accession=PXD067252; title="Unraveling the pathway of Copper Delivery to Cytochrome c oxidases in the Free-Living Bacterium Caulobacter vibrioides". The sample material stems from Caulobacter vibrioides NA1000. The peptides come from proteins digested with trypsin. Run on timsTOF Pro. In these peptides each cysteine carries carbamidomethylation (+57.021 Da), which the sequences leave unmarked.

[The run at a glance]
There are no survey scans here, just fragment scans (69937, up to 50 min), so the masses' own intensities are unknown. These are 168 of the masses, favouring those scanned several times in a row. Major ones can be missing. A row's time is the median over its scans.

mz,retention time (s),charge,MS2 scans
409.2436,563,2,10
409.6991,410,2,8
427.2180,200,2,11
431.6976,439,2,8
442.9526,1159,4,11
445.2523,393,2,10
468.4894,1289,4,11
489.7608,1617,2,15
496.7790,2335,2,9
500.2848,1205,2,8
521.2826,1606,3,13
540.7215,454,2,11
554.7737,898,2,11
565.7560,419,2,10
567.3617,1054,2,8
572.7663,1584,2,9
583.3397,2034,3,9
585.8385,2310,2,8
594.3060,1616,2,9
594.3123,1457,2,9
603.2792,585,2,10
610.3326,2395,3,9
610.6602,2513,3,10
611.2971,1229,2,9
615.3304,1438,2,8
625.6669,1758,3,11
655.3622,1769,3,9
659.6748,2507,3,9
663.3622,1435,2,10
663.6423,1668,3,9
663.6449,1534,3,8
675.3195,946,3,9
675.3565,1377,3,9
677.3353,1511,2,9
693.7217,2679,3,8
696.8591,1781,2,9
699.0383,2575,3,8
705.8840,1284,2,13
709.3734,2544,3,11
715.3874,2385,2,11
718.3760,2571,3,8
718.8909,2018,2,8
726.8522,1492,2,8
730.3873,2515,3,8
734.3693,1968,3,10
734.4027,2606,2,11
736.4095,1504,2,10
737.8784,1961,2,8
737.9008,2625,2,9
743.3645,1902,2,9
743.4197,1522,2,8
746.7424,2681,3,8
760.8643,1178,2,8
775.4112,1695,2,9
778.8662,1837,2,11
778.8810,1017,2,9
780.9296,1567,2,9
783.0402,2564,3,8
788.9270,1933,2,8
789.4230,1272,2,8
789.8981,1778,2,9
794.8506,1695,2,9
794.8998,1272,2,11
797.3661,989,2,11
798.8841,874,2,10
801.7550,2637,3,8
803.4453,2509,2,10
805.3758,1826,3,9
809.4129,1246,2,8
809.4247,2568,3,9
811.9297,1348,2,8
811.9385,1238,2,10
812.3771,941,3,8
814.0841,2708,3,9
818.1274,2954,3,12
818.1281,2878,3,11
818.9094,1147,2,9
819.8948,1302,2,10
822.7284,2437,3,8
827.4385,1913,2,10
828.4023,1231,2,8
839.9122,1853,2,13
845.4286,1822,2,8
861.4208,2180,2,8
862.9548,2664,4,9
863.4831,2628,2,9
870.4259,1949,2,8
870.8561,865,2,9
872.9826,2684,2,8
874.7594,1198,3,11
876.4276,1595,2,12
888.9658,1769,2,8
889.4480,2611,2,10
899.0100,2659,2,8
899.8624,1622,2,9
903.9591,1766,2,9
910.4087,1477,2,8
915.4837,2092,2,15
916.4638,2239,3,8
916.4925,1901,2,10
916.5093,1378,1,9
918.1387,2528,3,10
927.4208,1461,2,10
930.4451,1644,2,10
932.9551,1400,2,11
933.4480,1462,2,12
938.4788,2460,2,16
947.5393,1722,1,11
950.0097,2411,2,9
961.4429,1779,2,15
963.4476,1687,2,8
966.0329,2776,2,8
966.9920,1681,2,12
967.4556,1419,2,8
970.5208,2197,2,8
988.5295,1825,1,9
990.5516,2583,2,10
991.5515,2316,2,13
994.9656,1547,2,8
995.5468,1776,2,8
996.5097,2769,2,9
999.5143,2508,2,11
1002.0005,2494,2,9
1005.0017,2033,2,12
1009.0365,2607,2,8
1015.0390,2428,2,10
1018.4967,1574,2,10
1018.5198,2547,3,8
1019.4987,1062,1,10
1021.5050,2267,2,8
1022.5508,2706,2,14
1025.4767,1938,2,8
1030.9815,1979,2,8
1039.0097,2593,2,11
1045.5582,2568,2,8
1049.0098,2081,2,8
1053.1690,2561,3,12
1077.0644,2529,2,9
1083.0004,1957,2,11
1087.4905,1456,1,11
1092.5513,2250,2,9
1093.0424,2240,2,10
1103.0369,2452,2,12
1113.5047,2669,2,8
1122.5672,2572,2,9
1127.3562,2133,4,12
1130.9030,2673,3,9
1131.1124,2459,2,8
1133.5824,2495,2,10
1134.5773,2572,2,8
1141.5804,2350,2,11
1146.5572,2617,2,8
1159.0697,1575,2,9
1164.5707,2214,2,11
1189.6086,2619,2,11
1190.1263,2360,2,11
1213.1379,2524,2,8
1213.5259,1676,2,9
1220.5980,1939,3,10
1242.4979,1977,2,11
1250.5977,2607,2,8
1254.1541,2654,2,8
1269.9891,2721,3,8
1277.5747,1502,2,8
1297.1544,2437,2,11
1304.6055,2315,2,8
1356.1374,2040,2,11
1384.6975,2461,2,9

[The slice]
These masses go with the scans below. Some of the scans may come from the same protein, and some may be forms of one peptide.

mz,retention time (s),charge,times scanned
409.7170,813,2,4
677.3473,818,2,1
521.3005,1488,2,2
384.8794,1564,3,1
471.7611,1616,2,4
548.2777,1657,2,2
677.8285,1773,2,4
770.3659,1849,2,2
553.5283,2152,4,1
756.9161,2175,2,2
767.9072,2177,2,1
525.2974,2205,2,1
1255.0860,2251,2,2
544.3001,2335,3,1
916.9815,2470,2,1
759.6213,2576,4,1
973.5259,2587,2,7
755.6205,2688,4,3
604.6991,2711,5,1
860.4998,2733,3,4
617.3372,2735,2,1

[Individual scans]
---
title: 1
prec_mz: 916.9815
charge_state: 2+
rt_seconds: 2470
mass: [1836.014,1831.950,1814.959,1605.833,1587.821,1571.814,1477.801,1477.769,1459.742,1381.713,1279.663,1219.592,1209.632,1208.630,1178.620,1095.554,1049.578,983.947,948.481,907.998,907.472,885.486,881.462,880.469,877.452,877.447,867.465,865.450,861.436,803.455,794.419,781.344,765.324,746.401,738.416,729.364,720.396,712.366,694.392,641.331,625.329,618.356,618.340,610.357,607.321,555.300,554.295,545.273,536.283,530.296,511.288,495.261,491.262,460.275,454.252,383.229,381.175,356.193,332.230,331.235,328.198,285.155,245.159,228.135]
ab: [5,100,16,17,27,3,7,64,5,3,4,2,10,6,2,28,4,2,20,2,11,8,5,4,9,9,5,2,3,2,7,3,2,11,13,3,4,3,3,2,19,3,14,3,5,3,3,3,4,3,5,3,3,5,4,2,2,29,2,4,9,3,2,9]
Ion assignments:
228.135	b(3)
285.155	internal-GVQ
328.198	a(4)
331.235	y(3)
356.193	b(4)
383.229	internal-PTAL
460.275	y(4)
530.296	internal-PTALF
536.283	b(6)-H2O
554.295	b(6)
607.321	b(7)-H2O
618.340	y(6)
625.329	b(7)
720.396	b(8)-H2O
729.364	y(7)-NH3
738.416	b(8)
746.401	y(7)
794.419	y(15)-H2O++
867.465	b(9)-H2O
877.447	y(8)
881.462	y(17)++
885.486	b(9)
948.481	y(9)
1095.554	y(10)
1208.630	y(11)
1209.632	y(11) M+1
1279.663	y(12)
1459.742	y(14)-H2O
1477.769	y(14)
1587.821	y(15)-H2O
1605.833	y(15)
ID: AGVQPTALFAMQSAEAIK - very strong, 99%
Protein: N-succinylarginine dihydrolase 1 (astB1, Q9AAL4)

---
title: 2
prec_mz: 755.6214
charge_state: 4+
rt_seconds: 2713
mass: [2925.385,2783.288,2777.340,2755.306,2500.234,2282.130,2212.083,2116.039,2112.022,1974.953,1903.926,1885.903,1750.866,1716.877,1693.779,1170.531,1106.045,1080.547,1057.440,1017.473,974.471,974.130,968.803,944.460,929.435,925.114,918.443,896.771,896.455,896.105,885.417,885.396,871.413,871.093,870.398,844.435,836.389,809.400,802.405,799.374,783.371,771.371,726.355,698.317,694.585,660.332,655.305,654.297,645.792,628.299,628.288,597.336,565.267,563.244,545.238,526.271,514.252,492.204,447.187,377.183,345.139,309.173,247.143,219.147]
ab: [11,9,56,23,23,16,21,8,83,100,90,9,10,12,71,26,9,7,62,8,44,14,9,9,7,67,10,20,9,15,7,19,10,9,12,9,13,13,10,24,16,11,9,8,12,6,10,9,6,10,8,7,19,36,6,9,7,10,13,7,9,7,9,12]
Ion assignments:
219.147	a(2)
247.143	b(2)
345.139	internal-SGEA
492.204	y(9)-NH3++
514.252	b(10)-H2O++
565.267	y(16)+++
597.336	internal-PLPFAA
628.299	y(5)
645.792	y(12)-NH3++
654.297	y(12)++
885.396	y(8)
896.105	y(26)+++
925.114	y(27)+++
974.130	y(28)+++
974.471	y(28)+++ M+1
1057.440	y(10)
1106.045	y(21)++
1170.531	y(11)
1693.779	y(16)
1885.903	y(18)-H2O
1903.926	y(18)
1974.953	y(19)
2112.022	y(20)
2282.130	y(22)
2500.234	y(24)
2755.306	y(27)-H2O
ID: VFSGEAFAVHAPLPFAAHLGDEGAANHMR - very strong, 99%
Protein: N-succinylarginine dihydrolase 1 (astB1, Q9AAL4)

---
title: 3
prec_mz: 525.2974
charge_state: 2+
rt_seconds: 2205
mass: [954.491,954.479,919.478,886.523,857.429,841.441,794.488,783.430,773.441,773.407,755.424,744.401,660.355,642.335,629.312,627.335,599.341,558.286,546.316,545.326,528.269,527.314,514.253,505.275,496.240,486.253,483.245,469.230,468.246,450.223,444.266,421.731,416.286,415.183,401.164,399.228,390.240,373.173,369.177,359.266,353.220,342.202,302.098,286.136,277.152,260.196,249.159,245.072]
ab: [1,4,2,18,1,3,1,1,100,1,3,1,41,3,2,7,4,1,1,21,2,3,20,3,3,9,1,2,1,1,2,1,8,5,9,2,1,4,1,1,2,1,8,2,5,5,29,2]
Ion assignments:
249.159	a(2)
260.196	y(2)
277.152	b(2)
302.098	internal-DEG
342.202	internal-LLD
359.266	y(3)
390.240	b(3)
401.164	internal-DEGV
415.183	internal-LDEG
416.286	y(4)
505.275	b(4)
527.314	y(5)-H2O
545.326	y(5)
642.335	y(6)-H2O
660.355	y(6)
755.424	y(7)-H2O
773.441	y(7)
886.523	y(8)
ID: YLLDEGVLK - very strong, 99%
Protein: Ribonuclease PH (rph, B8GXP2)

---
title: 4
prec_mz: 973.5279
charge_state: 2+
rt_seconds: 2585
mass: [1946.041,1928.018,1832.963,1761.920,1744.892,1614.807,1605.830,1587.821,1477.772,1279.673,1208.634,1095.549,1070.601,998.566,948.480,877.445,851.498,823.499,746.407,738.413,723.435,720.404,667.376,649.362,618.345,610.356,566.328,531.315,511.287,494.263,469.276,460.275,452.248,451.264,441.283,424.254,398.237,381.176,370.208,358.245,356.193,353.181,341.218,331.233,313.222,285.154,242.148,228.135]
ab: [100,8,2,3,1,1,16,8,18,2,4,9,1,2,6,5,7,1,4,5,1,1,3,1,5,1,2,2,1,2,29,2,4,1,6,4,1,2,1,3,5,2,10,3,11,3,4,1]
Relative to scan 1, this peptide measures about 113.09 Da heavier. Shared peaks include that scan's y(7), y(8), y(9), y(10), y(11), y(12), y(14) and y(15). Shifted by that mass: that scan's b(4) to 469.276 (b(5) here), b(6) to 667.376 (b(7) here), b(7) to 738.413 (b(8) here), b(8) to 851.498 (b(9) here), b(9) to 998.566 (b(10) here).
Ion assignments:
228.135	internal-VQ
242.148	b(3)
285.154	internal-GVQ
313.222	y(3)-H2O
331.233	y(3)
341.218	b(4)
356.193	internal-AGVQ
441.283	a(5)
451.264	b(5)-H2O
452.248	b(5)-NH3
460.275	y(4)
469.276	b(5)
531.315	y(5)
566.328	b(6)
618.345	y(6)
649.362	b(7)-H2O
667.376	b(7)
720.404	b(8)-H2O
738.413	b(8)
746.407	y(7)
823.499	a(9)
851.498	b(9)
877.445	y(8)
948.480	y(9)
998.566	b(10)
1095.549	y(10)
1208.634	y(11)
1279.673	y(12)
1477.772	y(14)
1587.821	y(15)-H2O
1605.830	y(15)
1744.892	y(17)-NH3
1761.920	y(17)
1832.963	y(18)
1946.041	prec
ID: LAGVQPTALFAMQSAEAIK - very strong, 99%
Protein: N-succinylarginine dihydrolase 1 (astB1, Q9AAL4)

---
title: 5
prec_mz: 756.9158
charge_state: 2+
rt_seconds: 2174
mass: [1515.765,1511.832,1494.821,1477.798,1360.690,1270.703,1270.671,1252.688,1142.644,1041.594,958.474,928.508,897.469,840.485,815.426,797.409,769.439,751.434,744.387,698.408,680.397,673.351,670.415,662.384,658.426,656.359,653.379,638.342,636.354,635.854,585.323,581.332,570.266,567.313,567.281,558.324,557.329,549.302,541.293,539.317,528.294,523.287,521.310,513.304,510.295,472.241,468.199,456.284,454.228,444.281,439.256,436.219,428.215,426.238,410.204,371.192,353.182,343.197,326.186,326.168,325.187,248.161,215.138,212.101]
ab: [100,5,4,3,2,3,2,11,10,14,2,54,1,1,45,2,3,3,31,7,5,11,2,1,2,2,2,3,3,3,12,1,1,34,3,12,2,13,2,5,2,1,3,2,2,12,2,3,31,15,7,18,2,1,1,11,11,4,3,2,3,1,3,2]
Ion assignments:
212.101	internal-NP
215.138	a(2)
248.161	y(2)
343.197	a(3)
353.182	b(3)-H2O
371.192	b(3)
444.281	y(4)
454.228	b(4)-H2O
456.284	internal-IQTI
472.241	b(4)
541.293	y(5)-NH3
557.329	a(5)
558.324	y(5)
567.313	b(5)-H2O
585.323	b(5)
635.854	y(12)++
636.354	y(12)++ M+1
670.415	a(6)
673.351	y(6)
680.397	b(6)-H2O
698.408	b(6)
744.387	y(7)
751.434	b(7)-H2O
769.439	b(7)
797.409	y(8)-H2O
815.426	y(8)
840.485	b(8)
928.508	y(9)
1041.594	y(10)
1142.644	y(11)
1252.688	y(12)-H2O
1270.703	y(12)
ID: EIQTILAADNPVTK - very strong, 99%
Protein: N-succinylarginine dihydrolase 1 (astB1, Q9AAL4)

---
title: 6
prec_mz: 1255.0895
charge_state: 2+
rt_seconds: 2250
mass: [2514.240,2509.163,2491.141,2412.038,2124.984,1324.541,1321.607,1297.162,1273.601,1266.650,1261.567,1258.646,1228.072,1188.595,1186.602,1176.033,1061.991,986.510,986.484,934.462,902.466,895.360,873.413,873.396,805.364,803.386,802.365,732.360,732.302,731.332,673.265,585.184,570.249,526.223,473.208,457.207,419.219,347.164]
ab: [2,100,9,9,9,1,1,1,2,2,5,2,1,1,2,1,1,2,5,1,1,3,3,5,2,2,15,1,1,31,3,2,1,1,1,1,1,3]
Ion assignments:
347.164	y(3)
457.207	b(6)-H2O
731.332	y(7)
802.365	y(8)
873.413	y(9)
895.360	b(9)
986.484	y(10)
1186.602	y(12)
2509.163	prec
ID: AASSASSM(+15.99)WTANAATVLAAPDTADGR - strong, 90%
Protein: N-succinylarginine dihydrolase 1 (astB1, Q9AAL4)

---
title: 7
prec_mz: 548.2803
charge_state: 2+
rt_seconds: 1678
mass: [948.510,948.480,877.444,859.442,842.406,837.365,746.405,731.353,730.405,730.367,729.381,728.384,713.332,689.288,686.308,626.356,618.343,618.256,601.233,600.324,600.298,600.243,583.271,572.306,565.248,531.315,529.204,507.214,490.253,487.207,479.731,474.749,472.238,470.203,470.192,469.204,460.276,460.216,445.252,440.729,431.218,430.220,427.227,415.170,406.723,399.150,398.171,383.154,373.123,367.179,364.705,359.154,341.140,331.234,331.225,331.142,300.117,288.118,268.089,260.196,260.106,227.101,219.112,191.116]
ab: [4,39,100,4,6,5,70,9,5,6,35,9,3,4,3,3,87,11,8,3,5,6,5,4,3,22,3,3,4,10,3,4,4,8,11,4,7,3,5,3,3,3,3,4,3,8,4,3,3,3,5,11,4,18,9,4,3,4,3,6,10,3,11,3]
Against scan 1, the neutral mass is about 737.40 Da lighter. Recurring here: that scan's y(3), y(4), y(6), y(7), y(8) and y(9).
Ion assignments:
191.116	a(2)
219.112	b(2)
260.106	internal-MQ
260.196	y(2)
288.118	internal-SAE
331.142	internal-AMQ
331.234	y(3)
359.154	internal-SAEA
364.705	y(7)-H2O++
430.220	y(8)-H2O++
460.276	y(4)
474.749	y(9)++
531.315	y(5)
565.248	b(5)
600.324	y(6)-H2O
618.343	y(6)
728.384	y(7)-H2O
729.381	y(7)-NH3
746.405	y(7)
859.442	y(8)-H2O
877.444	y(8)
948.480	y(9)
ID: FAMQSAEAIK - very strong, 99%
Protein: N-succinylarginine dihydrolase 1 (astB1, Q9AAL4)

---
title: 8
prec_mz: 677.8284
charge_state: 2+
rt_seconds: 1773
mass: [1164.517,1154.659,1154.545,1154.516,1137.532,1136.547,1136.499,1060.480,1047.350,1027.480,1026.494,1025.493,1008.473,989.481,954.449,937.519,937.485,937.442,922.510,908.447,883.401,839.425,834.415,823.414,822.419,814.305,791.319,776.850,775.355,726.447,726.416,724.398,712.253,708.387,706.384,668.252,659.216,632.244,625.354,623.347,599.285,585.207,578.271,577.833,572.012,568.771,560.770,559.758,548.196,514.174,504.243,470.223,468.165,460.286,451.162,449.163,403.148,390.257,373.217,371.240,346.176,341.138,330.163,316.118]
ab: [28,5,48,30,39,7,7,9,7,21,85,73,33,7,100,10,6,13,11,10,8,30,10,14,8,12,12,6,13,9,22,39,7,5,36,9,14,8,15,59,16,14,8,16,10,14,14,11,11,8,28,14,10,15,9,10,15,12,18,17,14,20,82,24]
Ion assignments:
330.163	b(3)
371.240	y(3)-H2O
403.148	internal-ADDT
460.286	y(4)
504.243	y(9)-H2O++
568.771	y(10)-H2O++
623.347	y(5)
706.384	y(6)-H2O
724.398	y(6)
839.425	y(7)
937.442	y(8)-NH3
954.449	y(8)
1008.473	y(9)-NH3
1025.493	y(9)
1026.494	y(9) M+1
1136.499	y(10)-H2O
1154.545	y(10)
ID: SLEADDTYATLR - very strong, 99%
Protein: N-succinylarginine dihydrolase 1 (astB1, Q9AAL4)

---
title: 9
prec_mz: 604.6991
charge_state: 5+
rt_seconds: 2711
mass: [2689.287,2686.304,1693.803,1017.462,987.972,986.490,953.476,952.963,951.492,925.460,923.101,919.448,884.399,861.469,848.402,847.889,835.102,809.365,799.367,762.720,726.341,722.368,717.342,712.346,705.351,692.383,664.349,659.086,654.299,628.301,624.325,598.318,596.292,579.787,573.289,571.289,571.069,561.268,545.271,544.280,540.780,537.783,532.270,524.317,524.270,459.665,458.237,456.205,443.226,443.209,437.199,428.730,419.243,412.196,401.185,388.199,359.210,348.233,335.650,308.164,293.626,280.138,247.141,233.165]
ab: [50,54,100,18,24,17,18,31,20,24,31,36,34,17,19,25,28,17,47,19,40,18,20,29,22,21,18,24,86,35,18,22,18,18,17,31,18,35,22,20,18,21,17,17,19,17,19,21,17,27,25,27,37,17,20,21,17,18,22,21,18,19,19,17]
The same neutral mass as scan 2, in a different charge state and at about the same time. Recurring here: scan 2's b(2), y(5), y(12)++ and y(16).
Ion assignments:
247.141	b(2)
419.243	internal-HAPL
443.209	y(8)++
443.226	y(3)
628.301	y(5)
654.299	y(12)++
925.460	b(18)++
987.972	y(19)++
1693.803	y(16)
2686.304	y(26)
ID: VFSGEAFAVHAPLPFAAHLGDEGAANHMR - strong, 90%
Protein: N-succinylarginine dihydrolase 1 (astB1, Q9AAL4)

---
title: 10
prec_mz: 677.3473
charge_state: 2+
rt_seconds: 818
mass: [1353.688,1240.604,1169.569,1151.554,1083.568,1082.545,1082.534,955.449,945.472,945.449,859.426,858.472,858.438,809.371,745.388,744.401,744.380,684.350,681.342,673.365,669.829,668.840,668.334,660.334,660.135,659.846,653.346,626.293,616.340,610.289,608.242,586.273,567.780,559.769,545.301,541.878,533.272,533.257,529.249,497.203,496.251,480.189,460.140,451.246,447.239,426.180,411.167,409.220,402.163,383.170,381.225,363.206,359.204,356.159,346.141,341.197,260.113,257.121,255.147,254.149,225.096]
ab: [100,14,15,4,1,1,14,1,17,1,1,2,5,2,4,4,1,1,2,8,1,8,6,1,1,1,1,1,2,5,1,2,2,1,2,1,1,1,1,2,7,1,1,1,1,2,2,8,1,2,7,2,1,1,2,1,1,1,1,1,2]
Ion assignments:
225.096	internal-SH
254.149	b(3)-H2O
255.147	y(2)-NH3
341.197	y(3)-H2O
359.204	y(3)
381.225	a(4)
383.170	internal-ASHS
409.220	b(4)
496.251	b(5)
533.257	b(12)-NH3++
545.301	y(5)
610.289	b(6)
616.340	y(6)
668.334	prec-H2O++
668.840	prec-NH3++
673.365	y(7)
681.342	b(7)
744.401	y(8)
858.438	y(9)
945.472	y(10)
1082.534	b(12)
1151.554	y(12)-H2O
1169.569	y(12)
1240.604	y(13)
1353.688	prec
ID: IASHSNAGAVSSPR - very strong, 99%
Protein: N-succinylarginine dihydrolase 1 (astB1, Q9AAL4)

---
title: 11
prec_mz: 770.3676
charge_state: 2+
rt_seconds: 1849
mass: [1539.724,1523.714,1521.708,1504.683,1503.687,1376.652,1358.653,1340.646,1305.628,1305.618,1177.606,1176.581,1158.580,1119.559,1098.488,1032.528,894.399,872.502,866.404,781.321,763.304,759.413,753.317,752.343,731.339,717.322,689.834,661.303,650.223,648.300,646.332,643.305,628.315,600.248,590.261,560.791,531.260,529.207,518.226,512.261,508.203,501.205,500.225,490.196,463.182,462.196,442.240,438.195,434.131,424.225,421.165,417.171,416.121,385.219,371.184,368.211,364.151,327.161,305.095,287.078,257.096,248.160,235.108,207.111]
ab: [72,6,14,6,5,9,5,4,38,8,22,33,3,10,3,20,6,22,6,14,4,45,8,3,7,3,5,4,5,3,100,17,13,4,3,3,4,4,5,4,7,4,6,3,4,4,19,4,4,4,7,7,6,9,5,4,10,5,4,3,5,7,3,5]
Ion assignments:
207.111	a(2)
235.108	b(2)
248.160	y(2)
364.151	b(3)
385.219	y(3)
421.165	b(4)
424.225	y(4)-H2O
434.131	internal-EGSC
442.240	y(4)
490.196	b(5)-H2O
508.203	b(5)
628.315	y(6)-H2O
646.332	y(6)
650.223	b(6)-H2O
753.317	a(7)
759.413	y(7)
763.304	b(7)-H2O
781.321	b(7)
866.404	a(8)
872.502	y(8)
894.399	b(8)
1032.528	y(9)
1098.488	b(10)
1119.559	y(10)
1158.580	y(11)-H2O
1176.581	y(11)
1305.628	y(12)
1358.653	y(13)-H2O
1376.652	y(13)
1539.724	prec
ID: YAEGSCLIGFGHTK - very strong, 99%
Protein: Ribonuclease PH (rph, B8GXP2)

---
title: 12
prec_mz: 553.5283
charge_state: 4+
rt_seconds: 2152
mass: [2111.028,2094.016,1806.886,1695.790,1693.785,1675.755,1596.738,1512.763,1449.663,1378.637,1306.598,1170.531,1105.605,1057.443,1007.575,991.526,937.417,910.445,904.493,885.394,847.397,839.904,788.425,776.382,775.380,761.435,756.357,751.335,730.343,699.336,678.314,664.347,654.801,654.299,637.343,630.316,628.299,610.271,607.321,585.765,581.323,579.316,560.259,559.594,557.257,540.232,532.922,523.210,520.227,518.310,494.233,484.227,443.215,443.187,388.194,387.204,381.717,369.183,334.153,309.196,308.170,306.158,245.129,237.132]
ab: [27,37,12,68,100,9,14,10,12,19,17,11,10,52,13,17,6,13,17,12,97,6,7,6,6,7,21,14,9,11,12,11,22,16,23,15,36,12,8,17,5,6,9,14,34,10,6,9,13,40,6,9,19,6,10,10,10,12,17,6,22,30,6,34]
Compared with scan 2, the neutral mass is about 808.37 Da lighter. The peaks in common include that scan's y(5), y(8), y(10), y(11), y(12)++ and y(16).
Ion assignments:
237.132	b(2)
245.129	internal-PF
306.158	y(2)
308.170	b(3)
334.153	y(9)+++
381.717	b(7)++
387.204	internal-PFAA
443.215	y(3)
518.310	b(5)
520.227	y(10)-H2O++
532.922	y(15)+++
540.232	y(4)-NH3
557.257	y(4)
585.765	y(11)++
628.299	y(5)
637.343	internal-PFAAHL
654.299	y(12)++
654.801	y(12)++ M+1
699.336	y(6)
756.357	y(7)
847.397	y(16)++
885.394	y(8)
904.493	b(9)
1057.443	y(10)
1170.531	y(11)
1378.637	y(13)
1449.663	y(14)
1512.763	b(15)
1596.738	y(15)
1675.755	y(16)-H2O
1693.785	y(16)
1806.886	y(17)
2094.016	y(20)-H2O
ID: VHAPLPFAAHLGDEGAANHMR - very strong, 99%
Protein: N-succinylarginine dihydrolase 1 (astB1, Q9AAL4)

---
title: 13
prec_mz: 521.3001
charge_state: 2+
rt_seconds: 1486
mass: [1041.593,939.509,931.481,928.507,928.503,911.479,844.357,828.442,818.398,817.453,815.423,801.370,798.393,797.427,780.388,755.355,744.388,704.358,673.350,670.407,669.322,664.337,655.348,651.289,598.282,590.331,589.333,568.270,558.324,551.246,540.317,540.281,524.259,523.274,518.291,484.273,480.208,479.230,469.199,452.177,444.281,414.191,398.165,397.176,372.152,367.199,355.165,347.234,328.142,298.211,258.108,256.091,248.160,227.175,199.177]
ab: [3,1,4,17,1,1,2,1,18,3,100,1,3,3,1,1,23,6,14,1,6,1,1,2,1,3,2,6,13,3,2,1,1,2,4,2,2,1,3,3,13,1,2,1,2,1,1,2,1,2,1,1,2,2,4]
Relative to scan 5, the neutral mass is about 471.23 Da lighter. Shared peaks include that scan's y(2), y(4), y(5), y(6), y(7), y(8) and y(9). Moved by the same mass: that scan's b(6) to 227.175 (b(2) here), b(7) to 298.211 (b(3) here).
Ion assignments:
199.177	a(2)
227.175	b(2)
248.160	y(2)
258.108	internal-AAD
298.211	b(3)
372.152	internal-AADN
398.165	internal-ADNP
444.281	y(4)
484.273	b(5)
540.317	y(5)-H2O
558.324	y(5)
673.350	y(6)
744.388	y(7)
798.393	y(8)-NH3
815.423	y(8)
911.479	y(9)-NH3
928.507	y(9)
1041.593	prec
ID: ILAADNPVTK - very strong, 99%
Protein: N-succinylarginine dihydrolase 1 (astB1, Q9AAL4)

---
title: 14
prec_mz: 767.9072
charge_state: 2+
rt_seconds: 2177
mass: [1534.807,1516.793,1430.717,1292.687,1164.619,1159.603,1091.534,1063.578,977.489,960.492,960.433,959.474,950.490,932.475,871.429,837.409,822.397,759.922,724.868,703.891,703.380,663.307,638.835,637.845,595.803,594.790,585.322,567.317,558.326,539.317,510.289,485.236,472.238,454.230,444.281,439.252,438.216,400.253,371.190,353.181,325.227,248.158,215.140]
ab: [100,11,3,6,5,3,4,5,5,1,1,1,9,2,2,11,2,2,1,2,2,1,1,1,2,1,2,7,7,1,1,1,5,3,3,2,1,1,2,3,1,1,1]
Compared with scan 5, the neutral mass is about 21.98 Da heavier. Recurring here: scan 5's b(3), b(4), b(5), y(2), y(4) and y(5). Shifted by that mass: that scan's y(8) to 837.409, y(9) to 950.490, y(10) to 1063.578, y(11) to 1164.619, y(12) to 1292.687.
Ion assignments:
215.140	a(2)
248.158	y(2)
353.181	b(3)-H2O
371.190	b(3)
444.281	y(4)
454.230	b(4)-H2O
472.238	b(4)
558.326	y(5)
567.317	b(5)-H2O
585.322	b(5)
637.845	y(12)-H2O++
703.380	y(13)++
837.409	y(8)
932.475	y(9)-H2O
950.490	y(9)
959.474	b(9)-H2O
977.489	b(9)
1063.578	y(10)
1091.534	b(10)
1164.619	y(11)
1292.687	y(12)
1534.807	prec
ID: EIQTILAADNPVTK and a sodium ion in place of a proton (+21.982 Da), position not fixed by the fragments - strong, 90%
Protein: N-succinylarginine dihydrolase 1 (astB1, Q9AAL4)

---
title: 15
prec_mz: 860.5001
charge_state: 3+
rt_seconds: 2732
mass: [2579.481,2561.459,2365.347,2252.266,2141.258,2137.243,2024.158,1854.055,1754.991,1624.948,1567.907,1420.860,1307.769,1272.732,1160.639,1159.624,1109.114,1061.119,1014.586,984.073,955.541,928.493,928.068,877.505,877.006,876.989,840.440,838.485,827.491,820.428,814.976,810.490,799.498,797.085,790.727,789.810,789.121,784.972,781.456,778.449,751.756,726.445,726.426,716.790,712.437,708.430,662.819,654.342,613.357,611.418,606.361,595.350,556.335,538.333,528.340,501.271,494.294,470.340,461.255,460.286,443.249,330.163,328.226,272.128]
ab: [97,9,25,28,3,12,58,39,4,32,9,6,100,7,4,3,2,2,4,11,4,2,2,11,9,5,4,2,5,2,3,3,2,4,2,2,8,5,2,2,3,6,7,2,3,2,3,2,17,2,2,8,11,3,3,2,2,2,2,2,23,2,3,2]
Ion assignments:
328.226	b(3)
443.249	b(4)
460.286	y(8)++
528.340	a(5)
538.333	b(5)-H2O
556.335	b(5)
595.350	b(6)-H2O
613.357	b(6)
708.430	b(7)-H2O
726.445	b(7)
789.121	y(22)+++
799.498	a(8)
827.491	b(8)
877.006	y(16)++
877.505	y(16)++ M+1
955.541	b(9)
984.073	y(18)++
1159.624	b(11)
1272.732	b(12)
1307.769	y(12)
1420.860	y(13)
1567.907	y(14)
1624.948	y(15)
1854.055	y(17)
2024.158	y(19)
2137.243	y(20)
2252.266	y(21)
2365.347	y(22)
2579.481	prec
ID: TLLDLGLTQGFLPPPPRPAAHVLR - very strong, 99%
Protein: N-succinylarginine dihydrolase 1 (astB1, Q9AAL4)

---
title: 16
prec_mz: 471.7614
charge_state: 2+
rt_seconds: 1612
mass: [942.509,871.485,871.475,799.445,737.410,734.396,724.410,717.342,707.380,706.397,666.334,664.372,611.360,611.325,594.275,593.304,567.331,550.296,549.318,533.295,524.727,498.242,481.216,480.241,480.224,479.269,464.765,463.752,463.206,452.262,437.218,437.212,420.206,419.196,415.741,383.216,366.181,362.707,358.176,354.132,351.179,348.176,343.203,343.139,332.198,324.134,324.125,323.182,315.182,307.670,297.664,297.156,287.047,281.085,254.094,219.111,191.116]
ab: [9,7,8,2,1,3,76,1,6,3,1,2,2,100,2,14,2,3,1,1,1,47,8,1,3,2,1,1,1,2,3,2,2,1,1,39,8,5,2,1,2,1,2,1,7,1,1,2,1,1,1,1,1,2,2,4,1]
Ion assignments:
191.116	a(2)
219.111	b(2)
297.156	y(5)-H2O++
332.198	b(3)
362.707	y(6)++
366.181	y(3)-NH3
383.216	y(3)
437.212	internal-LDHA
480.224	y(4)-H2O
481.216	y(4)-NH3
498.242	y(4)
593.304	y(5)-H2O
611.325	y(5)
706.397	y(6)-H2O
707.380	y(6)-NH3
724.410	y(6)
871.475	y(7)
942.509	prec
ID: AFLLDHAR - very strong, 99%
Protein: N-succinylarginine dihydrolase 1 (astB1, Q9AAL4)

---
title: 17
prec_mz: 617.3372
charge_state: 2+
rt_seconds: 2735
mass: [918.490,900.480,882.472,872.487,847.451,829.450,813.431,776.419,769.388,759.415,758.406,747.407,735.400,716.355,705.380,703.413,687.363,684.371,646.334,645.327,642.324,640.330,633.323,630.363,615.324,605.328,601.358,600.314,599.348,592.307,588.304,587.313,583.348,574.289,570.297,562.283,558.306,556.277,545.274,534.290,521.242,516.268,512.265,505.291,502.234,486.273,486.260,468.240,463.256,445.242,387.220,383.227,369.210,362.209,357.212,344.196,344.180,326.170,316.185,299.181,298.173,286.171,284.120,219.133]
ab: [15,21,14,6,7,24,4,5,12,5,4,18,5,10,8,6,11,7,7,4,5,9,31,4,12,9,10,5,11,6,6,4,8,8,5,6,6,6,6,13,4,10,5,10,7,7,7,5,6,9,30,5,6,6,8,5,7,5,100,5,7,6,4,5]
Ion assignments:
219.133	y(2)
298.173	y(3)-H2O
316.185	y(3)
326.170	internal-LET-H2O
344.180	internal-LET
344.196	internal-TFL-H2O
362.209	internal-TFL
369.210	y(4)-H2O
383.227	internal-LTAP
387.220	y(4)
463.256	internal-TFLT
468.240	b(5)-H2O
583.348	y(6)-H2O
601.358	y(6)
605.328	a(6)
633.323	b(6)
829.450	b(8)-H2O
847.451	b(8)
900.480	b(9)-H2O
918.490	b(9)
ID: AALETFLTAPTV - strong, 85%
Protein: N-succinylarginine dihydrolase 1 (astB1, Q9AAL4)

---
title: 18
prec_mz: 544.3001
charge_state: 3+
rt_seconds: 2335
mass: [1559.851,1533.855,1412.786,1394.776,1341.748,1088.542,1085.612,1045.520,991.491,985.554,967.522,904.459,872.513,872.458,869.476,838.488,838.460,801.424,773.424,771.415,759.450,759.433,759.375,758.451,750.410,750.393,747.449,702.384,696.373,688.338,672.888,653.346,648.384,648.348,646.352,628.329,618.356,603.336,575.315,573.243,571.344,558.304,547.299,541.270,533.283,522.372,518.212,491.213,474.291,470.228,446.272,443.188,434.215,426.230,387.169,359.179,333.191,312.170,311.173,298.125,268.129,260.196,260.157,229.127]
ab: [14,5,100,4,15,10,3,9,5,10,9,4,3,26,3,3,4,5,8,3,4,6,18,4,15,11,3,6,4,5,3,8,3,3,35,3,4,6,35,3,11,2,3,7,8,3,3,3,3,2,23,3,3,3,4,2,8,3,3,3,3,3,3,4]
Ion assignments:
229.127	y(2)-NH3
333.191	y(3)
446.272	y(4)
547.299	b(5)
575.315	y(5)
646.352	y(6)
759.375	b(7)
759.433	y(7)
872.458	b(8)
872.513	y(8)
985.554	b(9)
1341.748	y(12)
1394.776	y(13)-H2O
1412.786	y(13)
1559.851	y(14)
ID: AFATRPDLLAELSAR - very strong, 99%
Protein: N-succinylarginine dihydrolase 1 (astB1, Q9AAL4)

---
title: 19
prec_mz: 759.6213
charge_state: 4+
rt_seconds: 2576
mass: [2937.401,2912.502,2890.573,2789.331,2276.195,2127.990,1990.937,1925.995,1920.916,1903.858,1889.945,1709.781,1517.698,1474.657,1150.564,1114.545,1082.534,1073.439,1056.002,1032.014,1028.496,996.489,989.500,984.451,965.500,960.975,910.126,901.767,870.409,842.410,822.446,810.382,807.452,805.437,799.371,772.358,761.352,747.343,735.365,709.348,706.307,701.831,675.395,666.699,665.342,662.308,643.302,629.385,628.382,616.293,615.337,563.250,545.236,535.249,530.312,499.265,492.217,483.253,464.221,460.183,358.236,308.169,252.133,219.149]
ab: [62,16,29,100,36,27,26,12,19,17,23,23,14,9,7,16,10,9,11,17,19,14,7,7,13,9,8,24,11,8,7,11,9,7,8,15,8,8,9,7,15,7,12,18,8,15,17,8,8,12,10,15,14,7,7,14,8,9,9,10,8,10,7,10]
Against scan 2, this peptide measures about 16.00 Da heavier. Shifted by that mass, divided by the ion's charge: that scan's y(10) to 1073.439, y(12)++ to 662.308, y(16) to 1709.781, y(19) to 1990.937, y(20) to 2127.990.
Ion assignments:
219.149	a(2)
662.308	y(12)++
772.358	y(7)
1056.002	y(20)-NH3++
1073.439	y(10)
1709.781	y(16)
1990.937	y(19)
2127.990	y(20)
2789.331	y(27)
ID: VFSGEAFAVHAPLPFAAHLGDEGAANHM(+15.99)R - strong, 90%
Protein: N-succinylarginine dihydrolase 1 (astB1, Q9AAL4)

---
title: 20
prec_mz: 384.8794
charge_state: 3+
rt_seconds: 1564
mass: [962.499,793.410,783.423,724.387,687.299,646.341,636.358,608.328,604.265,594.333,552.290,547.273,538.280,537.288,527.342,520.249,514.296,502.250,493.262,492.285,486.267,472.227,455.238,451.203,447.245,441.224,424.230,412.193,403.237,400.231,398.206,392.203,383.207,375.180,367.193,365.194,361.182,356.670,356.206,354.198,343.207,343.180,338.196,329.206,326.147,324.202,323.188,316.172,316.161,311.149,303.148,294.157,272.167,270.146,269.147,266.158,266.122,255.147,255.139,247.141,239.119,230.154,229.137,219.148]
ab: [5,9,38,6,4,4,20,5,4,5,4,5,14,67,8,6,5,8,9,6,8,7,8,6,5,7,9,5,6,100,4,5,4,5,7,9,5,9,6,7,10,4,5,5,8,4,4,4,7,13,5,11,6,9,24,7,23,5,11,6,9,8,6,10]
Ion assignments:
219.148	internal-VF-CO
247.141	internal-VF
255.147	y(2)-NH3
266.122	internal-HGA
269.147	y(5)++
272.167	y(2)
294.157	internal-VHG
343.207	y(3)
365.194	internal-VHGA
383.207	y(4)-NH3
400.231	y(4)
441.224	internal-FVHG
537.288	y(5)
636.358	y(6)
783.423	y(7)
ID: GVNVFVHGAPR - very strong, 99%
Protein: N-succinylarginine dihydrolase 1 (astB1, Q9AAL4)

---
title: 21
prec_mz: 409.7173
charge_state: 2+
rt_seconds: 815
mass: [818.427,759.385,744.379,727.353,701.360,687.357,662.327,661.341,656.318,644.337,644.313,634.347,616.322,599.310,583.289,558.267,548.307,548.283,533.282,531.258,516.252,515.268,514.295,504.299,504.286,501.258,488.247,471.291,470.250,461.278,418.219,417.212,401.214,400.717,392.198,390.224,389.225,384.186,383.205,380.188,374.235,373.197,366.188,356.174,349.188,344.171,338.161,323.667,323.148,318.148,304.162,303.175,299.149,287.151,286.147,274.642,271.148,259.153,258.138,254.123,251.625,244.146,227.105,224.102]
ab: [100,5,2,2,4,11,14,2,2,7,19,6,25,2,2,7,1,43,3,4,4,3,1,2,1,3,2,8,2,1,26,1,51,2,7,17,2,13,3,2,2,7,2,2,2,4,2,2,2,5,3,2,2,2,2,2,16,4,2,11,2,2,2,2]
Ion assignments:
254.123	b(3)-NH3
258.138	b(5)++
271.148	b(3)
274.642	y(4)++
286.147	y(2)-H2O
304.162	y(2)
383.205	y(3)-H2O
384.186	y(3)-NH3
390.224	a(4)
400.717	prec-H2O++
401.214	y(3)
418.219	b(4)
515.268	b(5)
531.258	y(4)-NH3
548.283	y(4)
616.322	a(6)
644.313	b(6)
687.357	y(5)-NH3
744.379	y(6)-NH3
818.427	prec
ID: GGRFPER - strong, 90%
Protein: N-succinylarginine dihydrolase 1 (astB1, Q9AAL4)

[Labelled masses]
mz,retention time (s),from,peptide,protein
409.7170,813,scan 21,GGRFPER,astB1
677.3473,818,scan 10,IASHSNAGAVSSPR,astB1
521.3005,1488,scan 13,ILAADNPVTK,astB1
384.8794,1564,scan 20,GVNVFVHGAPR,astB1
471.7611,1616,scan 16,AFLLDHAR,astB1
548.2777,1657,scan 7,FAMQSAEAIK,astB1
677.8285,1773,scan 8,SLEADDTYATLR,astB1
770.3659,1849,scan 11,YAEGSCLIGFGHTK,rph
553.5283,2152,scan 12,VHAPLPFAAHLGDEGAANHMR,astB1
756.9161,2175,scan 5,EIQTILAADNPVTK,astB1
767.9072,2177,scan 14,"EIQTILAADNPVTK plus a sodium ion in place of a proton (+21.982 Da), site not determined",astB1
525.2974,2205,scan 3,YLLDEGVLK,rph
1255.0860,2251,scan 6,AASSASSM(+15.99)WTANAATVLAAPDTADGR,astB1
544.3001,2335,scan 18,AFATRPDLLAELSAR,astB1
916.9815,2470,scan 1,AGVQPTALFAMQSAEAIK,astB1
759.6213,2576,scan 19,VFSGEAFAVHAPLPFAAHLGDEGAANHM(+15.99)R,astB1
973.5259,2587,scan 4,LAGVQPTALFAMQSAEAIK,astB1
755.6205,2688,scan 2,VFSGEAFAVHAPLPFAAHLGDEGAANHMR,astB1
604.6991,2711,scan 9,VFSGEAFAVHAPLPFAAHLGDEGAANHMR,astB1
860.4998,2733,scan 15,TLLDLGLTQGFLPPPPRPAAHVLR,astB1
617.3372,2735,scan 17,AALETFLTAPTV,astB1

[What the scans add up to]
- Scans 1, 2, 4, 5, 6, 7, 8, 9, 10, 12, 13, 14, 15, 16, 17, 18, 19, 20 and 21: 16 peptides of N-succinylarginine dihydrolase 1 (astB1, Q9AAL4). These scans cover residues 25-38, 50-73, 98-123, 138-149, 151-179, 188-205, 217-235, 258-272, 324-337, 373-380 and 415-426 of its 426 residues.
- Scans 3 and 11: 2 peptides of Ribonuclease PH (rph, B8GXP2). These scans cover residues 23-36 and 143-151 of its 238 residues.